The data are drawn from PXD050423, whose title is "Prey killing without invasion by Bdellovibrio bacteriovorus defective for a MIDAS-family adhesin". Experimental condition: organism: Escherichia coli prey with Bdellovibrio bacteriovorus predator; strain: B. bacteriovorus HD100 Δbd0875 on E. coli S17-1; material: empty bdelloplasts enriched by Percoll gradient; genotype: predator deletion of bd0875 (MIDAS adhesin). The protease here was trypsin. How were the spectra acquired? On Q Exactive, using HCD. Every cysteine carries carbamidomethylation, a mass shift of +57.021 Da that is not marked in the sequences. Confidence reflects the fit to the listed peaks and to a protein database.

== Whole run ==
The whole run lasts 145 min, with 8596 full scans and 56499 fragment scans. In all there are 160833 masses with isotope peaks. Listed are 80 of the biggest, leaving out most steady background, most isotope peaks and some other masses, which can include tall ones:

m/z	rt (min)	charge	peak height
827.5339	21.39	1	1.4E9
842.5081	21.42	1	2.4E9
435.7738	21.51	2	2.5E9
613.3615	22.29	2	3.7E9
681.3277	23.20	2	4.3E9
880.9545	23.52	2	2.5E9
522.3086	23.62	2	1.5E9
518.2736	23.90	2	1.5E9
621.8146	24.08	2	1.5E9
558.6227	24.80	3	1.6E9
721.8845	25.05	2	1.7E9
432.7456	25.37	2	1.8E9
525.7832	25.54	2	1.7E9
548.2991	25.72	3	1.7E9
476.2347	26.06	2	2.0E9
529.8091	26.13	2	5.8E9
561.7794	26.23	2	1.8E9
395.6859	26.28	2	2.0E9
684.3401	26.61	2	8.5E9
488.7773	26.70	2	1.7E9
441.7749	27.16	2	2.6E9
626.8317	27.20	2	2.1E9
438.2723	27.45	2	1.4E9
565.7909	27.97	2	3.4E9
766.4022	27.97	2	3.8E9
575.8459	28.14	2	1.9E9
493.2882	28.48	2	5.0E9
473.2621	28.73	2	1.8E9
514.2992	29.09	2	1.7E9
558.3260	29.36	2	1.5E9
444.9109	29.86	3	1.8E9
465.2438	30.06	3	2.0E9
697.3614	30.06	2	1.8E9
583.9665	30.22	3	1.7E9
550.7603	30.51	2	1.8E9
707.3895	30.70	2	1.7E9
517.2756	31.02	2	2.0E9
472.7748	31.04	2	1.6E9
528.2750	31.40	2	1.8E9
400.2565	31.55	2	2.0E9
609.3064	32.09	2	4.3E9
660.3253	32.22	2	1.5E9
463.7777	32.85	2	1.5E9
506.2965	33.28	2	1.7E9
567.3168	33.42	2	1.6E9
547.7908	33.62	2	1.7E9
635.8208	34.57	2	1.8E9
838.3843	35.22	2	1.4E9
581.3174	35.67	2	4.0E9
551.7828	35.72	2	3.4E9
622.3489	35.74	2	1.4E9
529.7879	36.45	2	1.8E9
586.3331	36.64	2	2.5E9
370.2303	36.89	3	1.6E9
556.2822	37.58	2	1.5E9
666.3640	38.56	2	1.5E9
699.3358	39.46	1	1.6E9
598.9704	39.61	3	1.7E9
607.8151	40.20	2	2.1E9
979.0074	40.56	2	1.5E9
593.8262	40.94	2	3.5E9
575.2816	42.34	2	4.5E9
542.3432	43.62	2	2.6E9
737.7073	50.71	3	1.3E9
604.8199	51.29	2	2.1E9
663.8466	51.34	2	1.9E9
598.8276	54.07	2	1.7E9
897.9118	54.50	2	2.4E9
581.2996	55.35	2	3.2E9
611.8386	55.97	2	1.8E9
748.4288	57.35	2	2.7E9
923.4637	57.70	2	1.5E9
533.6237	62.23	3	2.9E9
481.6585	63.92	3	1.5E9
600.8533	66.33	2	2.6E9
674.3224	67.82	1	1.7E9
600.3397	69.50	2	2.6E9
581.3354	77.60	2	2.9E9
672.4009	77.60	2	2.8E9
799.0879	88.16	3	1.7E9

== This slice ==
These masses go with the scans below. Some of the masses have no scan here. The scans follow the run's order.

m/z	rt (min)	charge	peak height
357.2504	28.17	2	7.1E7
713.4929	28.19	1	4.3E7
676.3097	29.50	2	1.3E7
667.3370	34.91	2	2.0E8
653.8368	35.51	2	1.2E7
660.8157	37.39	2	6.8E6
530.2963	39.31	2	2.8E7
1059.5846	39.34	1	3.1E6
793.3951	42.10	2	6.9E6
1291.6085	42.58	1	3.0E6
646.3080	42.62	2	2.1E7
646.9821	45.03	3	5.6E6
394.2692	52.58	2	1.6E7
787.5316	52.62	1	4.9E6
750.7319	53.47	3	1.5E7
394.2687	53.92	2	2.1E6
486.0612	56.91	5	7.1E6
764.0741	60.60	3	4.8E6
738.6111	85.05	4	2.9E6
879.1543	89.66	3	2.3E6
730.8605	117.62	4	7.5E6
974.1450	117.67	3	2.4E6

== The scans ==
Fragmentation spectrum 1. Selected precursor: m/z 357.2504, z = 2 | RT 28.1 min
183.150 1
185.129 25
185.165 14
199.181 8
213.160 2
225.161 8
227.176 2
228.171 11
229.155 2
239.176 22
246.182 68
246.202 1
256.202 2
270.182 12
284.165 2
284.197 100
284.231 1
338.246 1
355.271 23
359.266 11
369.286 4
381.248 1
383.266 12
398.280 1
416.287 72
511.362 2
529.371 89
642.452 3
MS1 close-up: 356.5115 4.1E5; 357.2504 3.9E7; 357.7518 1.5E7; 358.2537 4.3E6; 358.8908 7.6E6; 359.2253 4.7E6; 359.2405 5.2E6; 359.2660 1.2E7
Best hit: AIIGLVK - 99%
Peak annotations: 246.182 = y2; 359.266 = y3; 416.287 = y4; 529.371 = y5; 642.452 = y6; 185.129 = b2; 228.171 = y2-H2O; 229.155 = y2-NH3; 185.165 = int(LV-CO); 199.181 = int(II-CO); 213.160 = int(LV); 227.176 = int(II); 270.182 = int(GLV); 284.197 = int(IIG); 383.266 = int(IGLV)

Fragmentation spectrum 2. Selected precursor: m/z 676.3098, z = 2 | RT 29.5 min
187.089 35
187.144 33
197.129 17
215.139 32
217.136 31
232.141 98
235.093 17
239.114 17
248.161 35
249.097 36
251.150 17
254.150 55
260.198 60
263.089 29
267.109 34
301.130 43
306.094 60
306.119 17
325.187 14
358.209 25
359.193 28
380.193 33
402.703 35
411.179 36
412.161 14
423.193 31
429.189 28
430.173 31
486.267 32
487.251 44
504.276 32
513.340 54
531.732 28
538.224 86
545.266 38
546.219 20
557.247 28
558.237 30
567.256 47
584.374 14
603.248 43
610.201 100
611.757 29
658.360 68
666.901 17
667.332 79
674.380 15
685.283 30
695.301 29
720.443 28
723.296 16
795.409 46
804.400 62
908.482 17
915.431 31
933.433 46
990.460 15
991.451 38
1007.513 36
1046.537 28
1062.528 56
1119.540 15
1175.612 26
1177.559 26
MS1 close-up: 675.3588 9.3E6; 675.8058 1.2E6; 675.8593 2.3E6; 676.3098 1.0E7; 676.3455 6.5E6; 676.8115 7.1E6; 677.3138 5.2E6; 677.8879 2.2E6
Best hit: [+43.0058]-MMLEHYQQTK - 85%
Peak annotations: 248.161 = y2; 504.276 = y4; 667.332 = y5; 804.400 = y6; 402.703 = y6++; 933.433 = y7; 1046.537 = y8; 1177.559 = y9; 306.094 = b2; 685.283 = b5; 603.248 = b9++; 358.209 = y3-H2O; 359.193 = y3-NH3; 486.267 = y4-H2O; 487.251 = y4-NH3; 915.431 = y7-H2O; 380.193 = int(LEH); 412.161 = int(EHY-H2O); 429.189 = int(HYQ); 430.173 = int(EHY); 557.247 = int(HYQQ)

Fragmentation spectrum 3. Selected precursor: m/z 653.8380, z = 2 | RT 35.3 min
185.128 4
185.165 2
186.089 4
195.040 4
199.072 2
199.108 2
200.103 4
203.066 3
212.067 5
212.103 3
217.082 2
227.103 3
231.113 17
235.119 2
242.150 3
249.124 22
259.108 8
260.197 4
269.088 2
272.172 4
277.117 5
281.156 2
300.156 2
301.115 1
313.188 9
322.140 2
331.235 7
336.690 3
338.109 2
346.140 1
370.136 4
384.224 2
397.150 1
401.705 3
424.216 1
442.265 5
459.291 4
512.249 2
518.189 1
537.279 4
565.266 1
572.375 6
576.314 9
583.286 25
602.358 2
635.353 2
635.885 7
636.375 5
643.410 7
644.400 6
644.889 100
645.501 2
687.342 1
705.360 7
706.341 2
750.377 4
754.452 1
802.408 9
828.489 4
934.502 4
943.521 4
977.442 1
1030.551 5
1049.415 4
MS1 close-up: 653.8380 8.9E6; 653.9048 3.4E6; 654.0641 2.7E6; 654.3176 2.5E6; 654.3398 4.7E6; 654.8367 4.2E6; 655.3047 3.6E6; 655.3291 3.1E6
Best hit: EFSDGQALQALK - 99%
Peak annotations: 260.197 = y2; 331.235 = y3; 459.291 = y4; 572.375 = y5; 643.410 = y6; 828.489 = y8; 943.521 = y9; 1030.551 = y10; 277.117 = b2; 442.265 = y4-NH3; 754.452 = y7-NH3; 259.108 = b2-H2O; 346.140 = b3-H2O; 518.189 = b5-H2O; 249.124 = a2; 301.115 = int(DGQ); 313.188 = int(QAL); 384.224 = int(ALQA)

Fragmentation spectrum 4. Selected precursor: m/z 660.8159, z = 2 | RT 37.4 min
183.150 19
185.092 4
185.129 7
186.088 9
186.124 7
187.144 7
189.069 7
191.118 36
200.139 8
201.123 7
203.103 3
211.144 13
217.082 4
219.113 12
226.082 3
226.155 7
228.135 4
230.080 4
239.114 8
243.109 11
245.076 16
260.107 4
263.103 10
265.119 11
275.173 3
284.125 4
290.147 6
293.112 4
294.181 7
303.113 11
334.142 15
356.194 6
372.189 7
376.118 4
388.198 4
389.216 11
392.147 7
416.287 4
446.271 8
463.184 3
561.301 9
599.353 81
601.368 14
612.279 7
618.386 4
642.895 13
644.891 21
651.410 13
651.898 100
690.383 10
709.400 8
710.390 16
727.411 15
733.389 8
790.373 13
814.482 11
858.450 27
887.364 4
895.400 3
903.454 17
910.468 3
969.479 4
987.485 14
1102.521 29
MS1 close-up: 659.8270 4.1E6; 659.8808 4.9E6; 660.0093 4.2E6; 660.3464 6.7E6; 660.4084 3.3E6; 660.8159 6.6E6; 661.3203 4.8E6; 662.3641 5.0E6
Best hit: AFN[+0.9840]EMQPIVDR - 99%
Peak annotations: 290.147 = y2; 389.216 = y3; 599.353 = y5; 727.411 = y6; 858.450 = y7; 987.485 = y8; 1102.521 = y9; 219.113 = b2; 334.142 = b3; 463.184 = b4; 372.189 = y3-NH3; 709.400 = y6-H2O; 710.390 = y6-NH3; 969.479 = y8-H2O; 191.118 = a2; 376.118 = int(N[+0.9840]EM); 392.147 = int(FN[+0.9840]E)

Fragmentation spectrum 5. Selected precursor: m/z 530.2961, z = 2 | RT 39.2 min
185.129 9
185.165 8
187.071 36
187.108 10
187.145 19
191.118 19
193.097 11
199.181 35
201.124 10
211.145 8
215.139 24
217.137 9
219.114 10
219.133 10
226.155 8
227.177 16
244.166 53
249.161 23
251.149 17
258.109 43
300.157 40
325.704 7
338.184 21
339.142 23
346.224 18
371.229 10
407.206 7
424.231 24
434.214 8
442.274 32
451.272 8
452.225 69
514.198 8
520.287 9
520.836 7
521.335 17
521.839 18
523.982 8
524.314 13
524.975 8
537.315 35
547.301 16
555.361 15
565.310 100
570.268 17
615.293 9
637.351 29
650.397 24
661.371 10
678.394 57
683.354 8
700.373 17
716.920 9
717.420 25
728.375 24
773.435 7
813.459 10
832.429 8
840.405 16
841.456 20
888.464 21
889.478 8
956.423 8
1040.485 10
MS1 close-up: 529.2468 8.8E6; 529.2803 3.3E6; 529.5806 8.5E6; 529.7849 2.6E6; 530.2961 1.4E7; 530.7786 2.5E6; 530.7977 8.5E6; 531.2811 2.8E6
Best hit: INSHLLYIS - 95%
Peak annotations: 219.133 = y2; 452.225 = b4; 565.310 = b5; 678.394 = b6; 841.456 = b7; 201.124 = y2-H2O; 434.214 = b4-H2O; 547.301 = b5-H2O; 661.371 = b6-NH3; 424.231 = a4; 537.315 = a5; 650.397 = a6; 813.459 = a7; 338.184 = int(SHL); 339.142 = int(NSH)

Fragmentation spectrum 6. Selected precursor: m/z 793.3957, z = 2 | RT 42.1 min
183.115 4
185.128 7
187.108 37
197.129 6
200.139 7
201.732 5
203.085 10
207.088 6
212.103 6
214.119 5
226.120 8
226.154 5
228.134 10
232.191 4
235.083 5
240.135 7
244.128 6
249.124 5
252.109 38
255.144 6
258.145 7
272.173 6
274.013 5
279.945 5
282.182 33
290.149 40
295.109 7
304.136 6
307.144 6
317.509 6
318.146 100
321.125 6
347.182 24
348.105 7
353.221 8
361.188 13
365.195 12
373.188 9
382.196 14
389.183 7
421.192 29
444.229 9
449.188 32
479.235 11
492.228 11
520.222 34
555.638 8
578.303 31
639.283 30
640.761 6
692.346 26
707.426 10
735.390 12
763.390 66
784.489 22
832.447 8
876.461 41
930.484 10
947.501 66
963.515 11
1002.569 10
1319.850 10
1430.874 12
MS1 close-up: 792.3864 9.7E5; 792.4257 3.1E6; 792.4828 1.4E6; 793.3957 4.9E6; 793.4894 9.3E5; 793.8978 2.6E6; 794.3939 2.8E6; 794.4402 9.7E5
Best hit: HNINVNAIAPGYMAT - 99%
Peak annotations: 639.283 = y6; 252.109 = b2; 365.195 = b3; 479.235 = b4; 578.303 = b5; 692.346 = b6; 763.390 = b7; 382.196 = b7++; 876.461 = b8; 947.501 = b9; 304.136 = y3-H2O; 235.083 = b2-NH3; 347.182 = b3-H2O; 373.188 = b7-H2O++; 930.484 = b9-NH3; 735.390 = a7; 226.120 = int(APG); 282.182 = int(IAP); 318.146 = int(PGY); 389.183 = int(APGY); 449.188 = int(PGYM); 520.222 = int(PGYMA)

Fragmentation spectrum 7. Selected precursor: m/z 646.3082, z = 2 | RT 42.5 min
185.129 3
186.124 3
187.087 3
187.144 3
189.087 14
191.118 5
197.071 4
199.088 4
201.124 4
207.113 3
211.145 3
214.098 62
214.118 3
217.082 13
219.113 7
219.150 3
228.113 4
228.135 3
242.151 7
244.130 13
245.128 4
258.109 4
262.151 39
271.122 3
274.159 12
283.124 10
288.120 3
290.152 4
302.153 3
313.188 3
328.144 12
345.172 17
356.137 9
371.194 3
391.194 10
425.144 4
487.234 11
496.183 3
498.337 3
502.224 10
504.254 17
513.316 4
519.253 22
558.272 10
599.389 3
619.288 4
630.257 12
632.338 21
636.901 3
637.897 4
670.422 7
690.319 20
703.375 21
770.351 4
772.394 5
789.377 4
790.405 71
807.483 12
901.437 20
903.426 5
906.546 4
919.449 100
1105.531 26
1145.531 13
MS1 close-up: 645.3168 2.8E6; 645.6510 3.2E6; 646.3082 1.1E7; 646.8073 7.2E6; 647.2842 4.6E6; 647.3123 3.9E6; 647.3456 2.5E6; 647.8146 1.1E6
Best hit: WWESALQESR - 99%
Peak annotations: 262.151 = y2; 391.194 = y3; 519.253 = y4; 632.338 = y5; 703.375 = y6; 790.405 = y7; 919.449 = y8; 1105.531 = y9; 245.128 = y2-NH3; 502.224 = y4-NH3; 772.394 = y7-H2O; 345.172 = a2; 185.129 = int(AL); 189.087 = int(ES-CO); 217.082 = int(ES); 242.151 = int(LQ); 258.109 = int(QE); 288.120 = int(ESA); 313.188 = int(ALQ); 371.194 = int(LQE)

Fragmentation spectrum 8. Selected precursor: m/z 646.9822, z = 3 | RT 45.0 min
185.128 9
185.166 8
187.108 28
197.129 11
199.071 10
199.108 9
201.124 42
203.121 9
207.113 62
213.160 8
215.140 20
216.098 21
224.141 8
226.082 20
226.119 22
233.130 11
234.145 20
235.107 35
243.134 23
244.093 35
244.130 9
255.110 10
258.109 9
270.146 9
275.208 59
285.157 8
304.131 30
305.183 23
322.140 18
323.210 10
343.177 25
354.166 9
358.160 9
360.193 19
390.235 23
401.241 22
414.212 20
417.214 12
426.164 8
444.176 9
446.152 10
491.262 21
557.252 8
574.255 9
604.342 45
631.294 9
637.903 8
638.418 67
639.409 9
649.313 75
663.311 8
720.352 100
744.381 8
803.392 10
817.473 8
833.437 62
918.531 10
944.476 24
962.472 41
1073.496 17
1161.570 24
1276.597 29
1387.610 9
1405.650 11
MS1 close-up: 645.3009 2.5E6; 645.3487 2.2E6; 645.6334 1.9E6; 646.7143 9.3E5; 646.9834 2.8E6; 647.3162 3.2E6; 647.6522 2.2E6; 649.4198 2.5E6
Best hit: VSFSLEDAQELAGSDDKK - 99%
Peak annotations: 275.208 = y2; 390.235 = y3; 649.313 = y6; 720.352 = y7; 833.437 = y8; 417.214 = y8++; 962.472 = y9; 1161.570 = y11; 1276.597 = y12; 1405.650 = y13; 803.392 = y15++; 187.108 = b2; 244.130 = y4-H2O++; 631.294 = y6-H2O; 944.476 = y9-H2O; 1073.496 = y10-NH3; 1387.610 = y13-H2O; 216.098 = int(AGS); 304.131 = int(SFS-H2O); 322.140 = int(SFS); 358.160 = int(LED); 444.176 = int(EDAQ)

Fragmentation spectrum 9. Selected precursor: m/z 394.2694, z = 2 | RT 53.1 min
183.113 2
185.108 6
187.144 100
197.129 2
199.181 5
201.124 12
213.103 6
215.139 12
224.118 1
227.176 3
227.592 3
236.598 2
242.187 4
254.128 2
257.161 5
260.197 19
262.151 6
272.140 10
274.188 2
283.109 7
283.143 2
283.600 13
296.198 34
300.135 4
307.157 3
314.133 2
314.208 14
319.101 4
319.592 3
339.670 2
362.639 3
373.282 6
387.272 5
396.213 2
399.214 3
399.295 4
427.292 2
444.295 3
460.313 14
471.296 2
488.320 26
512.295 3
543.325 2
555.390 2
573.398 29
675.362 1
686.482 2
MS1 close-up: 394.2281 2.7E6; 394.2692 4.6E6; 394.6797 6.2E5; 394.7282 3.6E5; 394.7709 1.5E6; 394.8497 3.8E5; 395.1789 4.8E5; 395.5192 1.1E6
Best hit: TLLSLLK - 85%; else TLISLLK - 5%; else TIISLIK - 5%
Peak annotations (first sequence): 260.197 = y2; 373.282 = y3; 460.313 = y4; 573.398 = y5; 686.482 = y6; 215.139 = b2; 242.187 = y2-H2O; 555.390 = y5-H2O; 197.129 = b2-H2O; 187.144 = a2; 183.113 = int(LS-H2O); 199.181 = int(LL-CO); 201.124 = int(LS); 227.176 = int(LL); 296.198 = int(LLS-H2O); 314.208 = int(LLS); 427.292 = int(LLSL)

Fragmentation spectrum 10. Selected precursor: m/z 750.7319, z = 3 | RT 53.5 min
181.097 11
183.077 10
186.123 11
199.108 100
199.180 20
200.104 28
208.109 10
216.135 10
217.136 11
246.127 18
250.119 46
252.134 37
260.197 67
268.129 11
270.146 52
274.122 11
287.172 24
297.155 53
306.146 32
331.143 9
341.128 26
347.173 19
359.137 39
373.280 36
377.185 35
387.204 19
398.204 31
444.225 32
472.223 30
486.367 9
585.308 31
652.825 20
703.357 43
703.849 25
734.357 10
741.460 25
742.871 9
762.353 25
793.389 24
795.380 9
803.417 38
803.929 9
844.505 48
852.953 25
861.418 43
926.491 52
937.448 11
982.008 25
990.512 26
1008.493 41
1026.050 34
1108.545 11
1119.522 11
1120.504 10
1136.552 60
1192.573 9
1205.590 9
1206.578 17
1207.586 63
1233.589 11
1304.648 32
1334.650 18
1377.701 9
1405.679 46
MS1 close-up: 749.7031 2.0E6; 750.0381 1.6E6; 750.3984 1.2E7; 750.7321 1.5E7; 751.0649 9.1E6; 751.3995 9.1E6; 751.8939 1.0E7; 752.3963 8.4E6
Best hit: TPAQFVGYRGDAAAPTCILLK selected as M+1 - 99%
Peak annotations: 260.197 = y2; 373.280 = y3; 486.367 = y4; 844.505 = y7; 803.417 = y15++; 852.953 = y16++; 926.491 = y17++; 990.512 = y18++; 1026.050 = y19++; 199.108 = b2; 270.146 = b3; 398.204 = b4; 1192.573 = b11; 1334.650 = b13; 1405.679 = b14; 703.357 = b14++; 982.008 = y18-NH3++; 181.097 = b2-H2O; 252.134 = b3-H2O; 742.871 = b15-H2O++; 793.389 = b16-H2O++; 1377.701 = a14; 200.104 = int(AQ); 246.127 = int(CI-CO); 274.122 = int(CI); 297.155 = int(PAQ); 341.128 = int(PTC-H2O); 347.173 = int(AQF); 359.137 = int(PTC); 387.204 = int(CIL); 444.225 = int(PAQF); 472.223 = int(PTCI); 585.308 = int(PTCIL)

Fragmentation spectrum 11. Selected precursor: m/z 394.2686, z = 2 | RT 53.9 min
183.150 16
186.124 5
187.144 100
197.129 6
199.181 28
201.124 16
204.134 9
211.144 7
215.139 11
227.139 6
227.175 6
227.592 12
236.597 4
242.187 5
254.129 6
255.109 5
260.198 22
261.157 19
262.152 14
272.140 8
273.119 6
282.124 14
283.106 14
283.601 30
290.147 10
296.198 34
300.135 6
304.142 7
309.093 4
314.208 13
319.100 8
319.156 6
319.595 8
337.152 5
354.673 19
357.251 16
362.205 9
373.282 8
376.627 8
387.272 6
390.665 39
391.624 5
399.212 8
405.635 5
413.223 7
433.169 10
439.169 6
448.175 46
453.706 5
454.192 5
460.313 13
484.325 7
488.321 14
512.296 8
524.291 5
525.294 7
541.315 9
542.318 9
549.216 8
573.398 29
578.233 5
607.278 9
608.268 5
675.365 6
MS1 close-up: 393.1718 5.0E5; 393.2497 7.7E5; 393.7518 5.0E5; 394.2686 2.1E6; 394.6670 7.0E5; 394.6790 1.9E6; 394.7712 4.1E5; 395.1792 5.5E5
The same precursor as scan 9. Recurring here: that scan's b2, y2, y3, y4 and y5.
Best hit: TLLSLLK - 75%; else TLISLLK - 5%; else TIISLIK - 5%
Peak annotations (first sequence): 260.198 = y2; 373.282 = y3; 460.313 = y4; 573.398 = y5; 215.139 = b2; 242.187 = y2-H2O; 197.129 = b2-H2O; 187.144 = a2; 296.198 = int(LLS-H2O); 314.208 = int(LLS)

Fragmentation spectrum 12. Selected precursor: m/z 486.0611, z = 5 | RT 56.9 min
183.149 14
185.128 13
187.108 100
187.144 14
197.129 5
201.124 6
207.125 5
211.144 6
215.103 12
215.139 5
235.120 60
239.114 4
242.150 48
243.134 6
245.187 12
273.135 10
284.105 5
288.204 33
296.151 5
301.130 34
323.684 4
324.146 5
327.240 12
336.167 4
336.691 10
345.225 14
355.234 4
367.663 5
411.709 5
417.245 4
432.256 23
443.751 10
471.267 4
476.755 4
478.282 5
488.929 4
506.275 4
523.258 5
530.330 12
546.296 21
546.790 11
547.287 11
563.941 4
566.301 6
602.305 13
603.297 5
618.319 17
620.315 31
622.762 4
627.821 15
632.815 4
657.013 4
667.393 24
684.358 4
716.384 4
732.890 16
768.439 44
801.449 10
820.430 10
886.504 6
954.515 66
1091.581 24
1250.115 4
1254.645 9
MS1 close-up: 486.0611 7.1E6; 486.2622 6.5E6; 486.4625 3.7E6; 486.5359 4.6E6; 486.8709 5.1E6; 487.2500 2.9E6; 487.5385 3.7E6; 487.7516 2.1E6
Best hit: AATVPHTIGNPLYHWTHLELR - 98%
Peak annotations: 288.204 = y2; 417.245 = y3; 530.330 = y4; 667.393 = y5; 768.439 = y6; 954.515 = y7; 1091.581 = y8; 546.296 = y8++; 1254.645 = y9; 627.821 = y9++; 684.358 = y10++; 732.890 = y11++; 488.929 = y11+++; 336.167 = int(PHT); 506.275 = int(PHTIG); 620.315 = int(PHTIGN)

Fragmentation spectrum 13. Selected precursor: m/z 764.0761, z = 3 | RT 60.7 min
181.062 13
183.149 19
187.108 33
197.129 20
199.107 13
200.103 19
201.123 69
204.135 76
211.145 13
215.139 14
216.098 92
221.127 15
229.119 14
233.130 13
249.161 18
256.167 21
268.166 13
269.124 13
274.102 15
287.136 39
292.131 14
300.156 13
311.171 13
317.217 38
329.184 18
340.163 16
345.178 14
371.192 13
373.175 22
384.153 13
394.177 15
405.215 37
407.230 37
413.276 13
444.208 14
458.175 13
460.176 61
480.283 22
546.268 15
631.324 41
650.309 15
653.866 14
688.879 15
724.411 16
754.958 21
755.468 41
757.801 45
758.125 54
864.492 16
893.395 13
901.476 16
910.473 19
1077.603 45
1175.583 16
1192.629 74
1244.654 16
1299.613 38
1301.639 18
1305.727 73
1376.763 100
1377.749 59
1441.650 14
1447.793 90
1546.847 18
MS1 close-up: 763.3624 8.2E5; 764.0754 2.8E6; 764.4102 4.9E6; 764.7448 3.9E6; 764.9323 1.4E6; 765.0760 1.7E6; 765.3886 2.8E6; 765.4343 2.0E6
Best hit: AAISQASDVAALDNVRVEYLGK - 99%
Peak annotations: 204.135 = y2; 317.217 = y3; 480.283 = y4; 864.492 = y7; 1077.603 = y9; 1192.629 = y10; 1305.727 = y11; 1376.763 = y12; 688.879 = y12++; 1447.793 = y13; 724.411 = y13++; 1546.847 = y14; 910.473 = y17++; 256.167 = b3; 187.108 = y2-NH3; 901.476 = y17-H2O++; 269.124 = int(SQA-H2O); 274.102 = int(ASD); 287.136 = int(SQA); 300.156 = int(ALD); 311.171 = int(ISQ-H2O); 329.184 = int(ISQ); 371.192 = int(AALD); 373.175 = int(ASDV)

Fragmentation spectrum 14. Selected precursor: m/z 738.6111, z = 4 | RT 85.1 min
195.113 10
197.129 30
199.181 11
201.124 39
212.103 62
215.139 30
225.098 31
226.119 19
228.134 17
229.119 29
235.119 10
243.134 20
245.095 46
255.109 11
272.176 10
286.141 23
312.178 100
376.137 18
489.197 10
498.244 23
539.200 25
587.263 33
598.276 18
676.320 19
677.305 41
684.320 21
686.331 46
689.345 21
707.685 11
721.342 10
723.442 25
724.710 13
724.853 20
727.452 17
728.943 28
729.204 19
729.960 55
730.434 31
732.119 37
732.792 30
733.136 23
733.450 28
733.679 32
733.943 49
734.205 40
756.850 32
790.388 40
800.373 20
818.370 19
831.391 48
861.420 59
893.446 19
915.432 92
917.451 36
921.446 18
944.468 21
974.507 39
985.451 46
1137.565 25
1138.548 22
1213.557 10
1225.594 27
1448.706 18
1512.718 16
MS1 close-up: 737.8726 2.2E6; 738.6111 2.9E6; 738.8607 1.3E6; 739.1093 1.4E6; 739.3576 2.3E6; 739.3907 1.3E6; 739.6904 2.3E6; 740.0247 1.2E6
Best hit: DRPM[+15.9949]AVNGQVEILPMM[+15.9949]YLALSYDHR - 55%; else DRPM[+15.9949]AVNGQVEILPM[+15.9949]MYLALSYDHR - 45%
Peak annotations (first sequence): 312.178 = y2; 677.305 = y5; 790.388 = y6; 861.420 = y7; 974.507 = y8; 1137.565 = y9; 1512.718 = y12; 756.850 = y12++; 587.263 = b5; 686.331 = b6; 800.373 = b7; 985.451 = b9; 1213.557 = b11; 1448.706 = y12-CH4SO; 724.853 = y12-CH4SO++; 255.109 = b2-NH3; 598.276 = b11-H2O++; 376.137 = int(PMM[+15.9949]); 539.200 = int(PMM[+15.9949]Y)

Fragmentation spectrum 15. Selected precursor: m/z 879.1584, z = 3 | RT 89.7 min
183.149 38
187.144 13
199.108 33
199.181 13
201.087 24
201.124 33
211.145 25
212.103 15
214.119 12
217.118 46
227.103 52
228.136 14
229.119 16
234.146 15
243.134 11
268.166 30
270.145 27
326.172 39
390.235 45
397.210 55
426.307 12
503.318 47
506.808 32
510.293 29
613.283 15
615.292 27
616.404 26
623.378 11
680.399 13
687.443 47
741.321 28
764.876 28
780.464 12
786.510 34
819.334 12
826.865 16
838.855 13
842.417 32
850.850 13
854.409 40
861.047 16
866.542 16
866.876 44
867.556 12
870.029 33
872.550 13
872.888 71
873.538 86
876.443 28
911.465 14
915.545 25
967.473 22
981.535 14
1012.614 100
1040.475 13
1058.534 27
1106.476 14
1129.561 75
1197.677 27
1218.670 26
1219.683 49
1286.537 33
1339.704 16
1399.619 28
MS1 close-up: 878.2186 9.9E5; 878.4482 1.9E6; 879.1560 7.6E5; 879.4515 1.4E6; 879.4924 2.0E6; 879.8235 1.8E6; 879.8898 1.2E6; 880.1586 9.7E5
Best hit: SSIGGLGTTHFAPIVNAPEVAILGVSK - 99%
Peak annotations: 234.146 = y2; 390.235 = y4; 503.318 = y5; 616.404 = y6; 687.443 = y7; 786.510 = y8; 915.545 = y9; 1012.614 = y10; 506.808 = y10++; 1197.677 = y12; 911.465 = b10; 1058.534 = b11; 1129.561 = b12; 1339.704 = b14; 217.118 = y2-NH3; 780.464 = y16-H2O++; 270.145 = b3-H2O; 228.136 = int(IGG); 326.172 = int(PEV); 397.210 = int(APEV); 510.293 = int(PEVAI); 623.378 = int(PEVAIL)

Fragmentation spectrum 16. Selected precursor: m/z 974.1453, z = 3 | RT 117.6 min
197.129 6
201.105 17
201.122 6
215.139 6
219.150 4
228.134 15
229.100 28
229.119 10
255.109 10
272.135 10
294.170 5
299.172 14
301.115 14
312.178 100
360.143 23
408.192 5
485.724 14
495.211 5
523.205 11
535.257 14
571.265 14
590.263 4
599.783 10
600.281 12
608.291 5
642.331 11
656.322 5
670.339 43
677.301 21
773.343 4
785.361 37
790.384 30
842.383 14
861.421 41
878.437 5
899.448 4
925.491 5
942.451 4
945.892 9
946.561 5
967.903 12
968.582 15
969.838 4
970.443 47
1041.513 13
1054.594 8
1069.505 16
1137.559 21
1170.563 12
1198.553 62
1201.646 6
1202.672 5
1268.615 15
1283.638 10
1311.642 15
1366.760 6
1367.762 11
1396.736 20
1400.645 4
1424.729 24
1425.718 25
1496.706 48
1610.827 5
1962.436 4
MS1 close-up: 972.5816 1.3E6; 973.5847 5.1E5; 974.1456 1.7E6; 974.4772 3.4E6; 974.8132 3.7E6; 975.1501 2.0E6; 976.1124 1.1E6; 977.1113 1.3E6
Best hit: DRPMAVN[+0.9840]GQVEILPMMYLALSYDHR - 99%
Peak annotations: 312.178 = y2; 590.263 = y4; 677.301 = y5; 790.384 = y6; 861.421 = y7; 1137.559 = y9; 1268.615 = y10; 1496.706 = y12; 272.135 = b2; 571.265 = b5; 670.339 = b6; 785.361 = b7; 842.383 = b8; 970.443 = b9; 485.724 = b9++; 1069.505 = b10; 535.257 = b10++; 1198.553 = b11; 599.783 = b11++; 1311.642 = b12; 656.322 = b12++; 1424.729 = b13; 255.109 = b2-NH3; 942.451 = a9; 1041.513 = a10; 1170.563 = a11; 1283.638 = a12; 201.105 = int(PM-CO); 201.122 = int(LS); 228.134 = int(QV); 229.100 = int(PM); 229.119 = int(VE); 301.115 = int(N[+0.9840]GQ); 360.143 = int(PMM); 523.205 = int(PMMY); 600.281 = b11++ M+1

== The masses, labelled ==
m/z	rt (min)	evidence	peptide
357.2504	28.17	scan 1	AIIGLVK
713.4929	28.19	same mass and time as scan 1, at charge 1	AIIGLVK
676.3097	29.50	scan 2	[+43.0058]-MMLEHYQQTK
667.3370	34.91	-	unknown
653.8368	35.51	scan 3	EFSDGQALQALK
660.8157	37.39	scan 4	AFN[+0.9840]EMQPIVDR
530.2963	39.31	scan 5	INSHLLYIS
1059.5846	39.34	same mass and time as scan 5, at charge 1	INSHLLYIS
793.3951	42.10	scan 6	HNINVNAIAPGYMAT
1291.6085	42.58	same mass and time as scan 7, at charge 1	WWESALQESR
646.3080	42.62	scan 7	WWESALQESR
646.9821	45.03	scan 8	VSFSLEDAQELAGSDDKK
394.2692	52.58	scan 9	TLLSLLK
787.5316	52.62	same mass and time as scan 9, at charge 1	TLLSLLK
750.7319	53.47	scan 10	TPAQFVGYRGDAAAPTCILLK selected as M+1
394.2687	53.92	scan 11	TLLSLLK (I or L uncertain)
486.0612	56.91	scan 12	AATVPHTIGNPLYHWTHLELR
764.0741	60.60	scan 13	AAISQASDVAALDNVRVEYLGK
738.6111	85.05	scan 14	DRPM[+15.9949]AVNGQVEILPMM[+15.9949]YLALSYDHR (site uncertain)
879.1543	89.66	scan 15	SSIGGLGTTHFAPIVNAPEVAILGVSK
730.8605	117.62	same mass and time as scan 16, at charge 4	DRPMAVN[+0.9840]GQVEILPMMYLALSYDHR
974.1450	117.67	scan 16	DRPMAVN[+0.9840]GQVEILPMMYLALSYDHR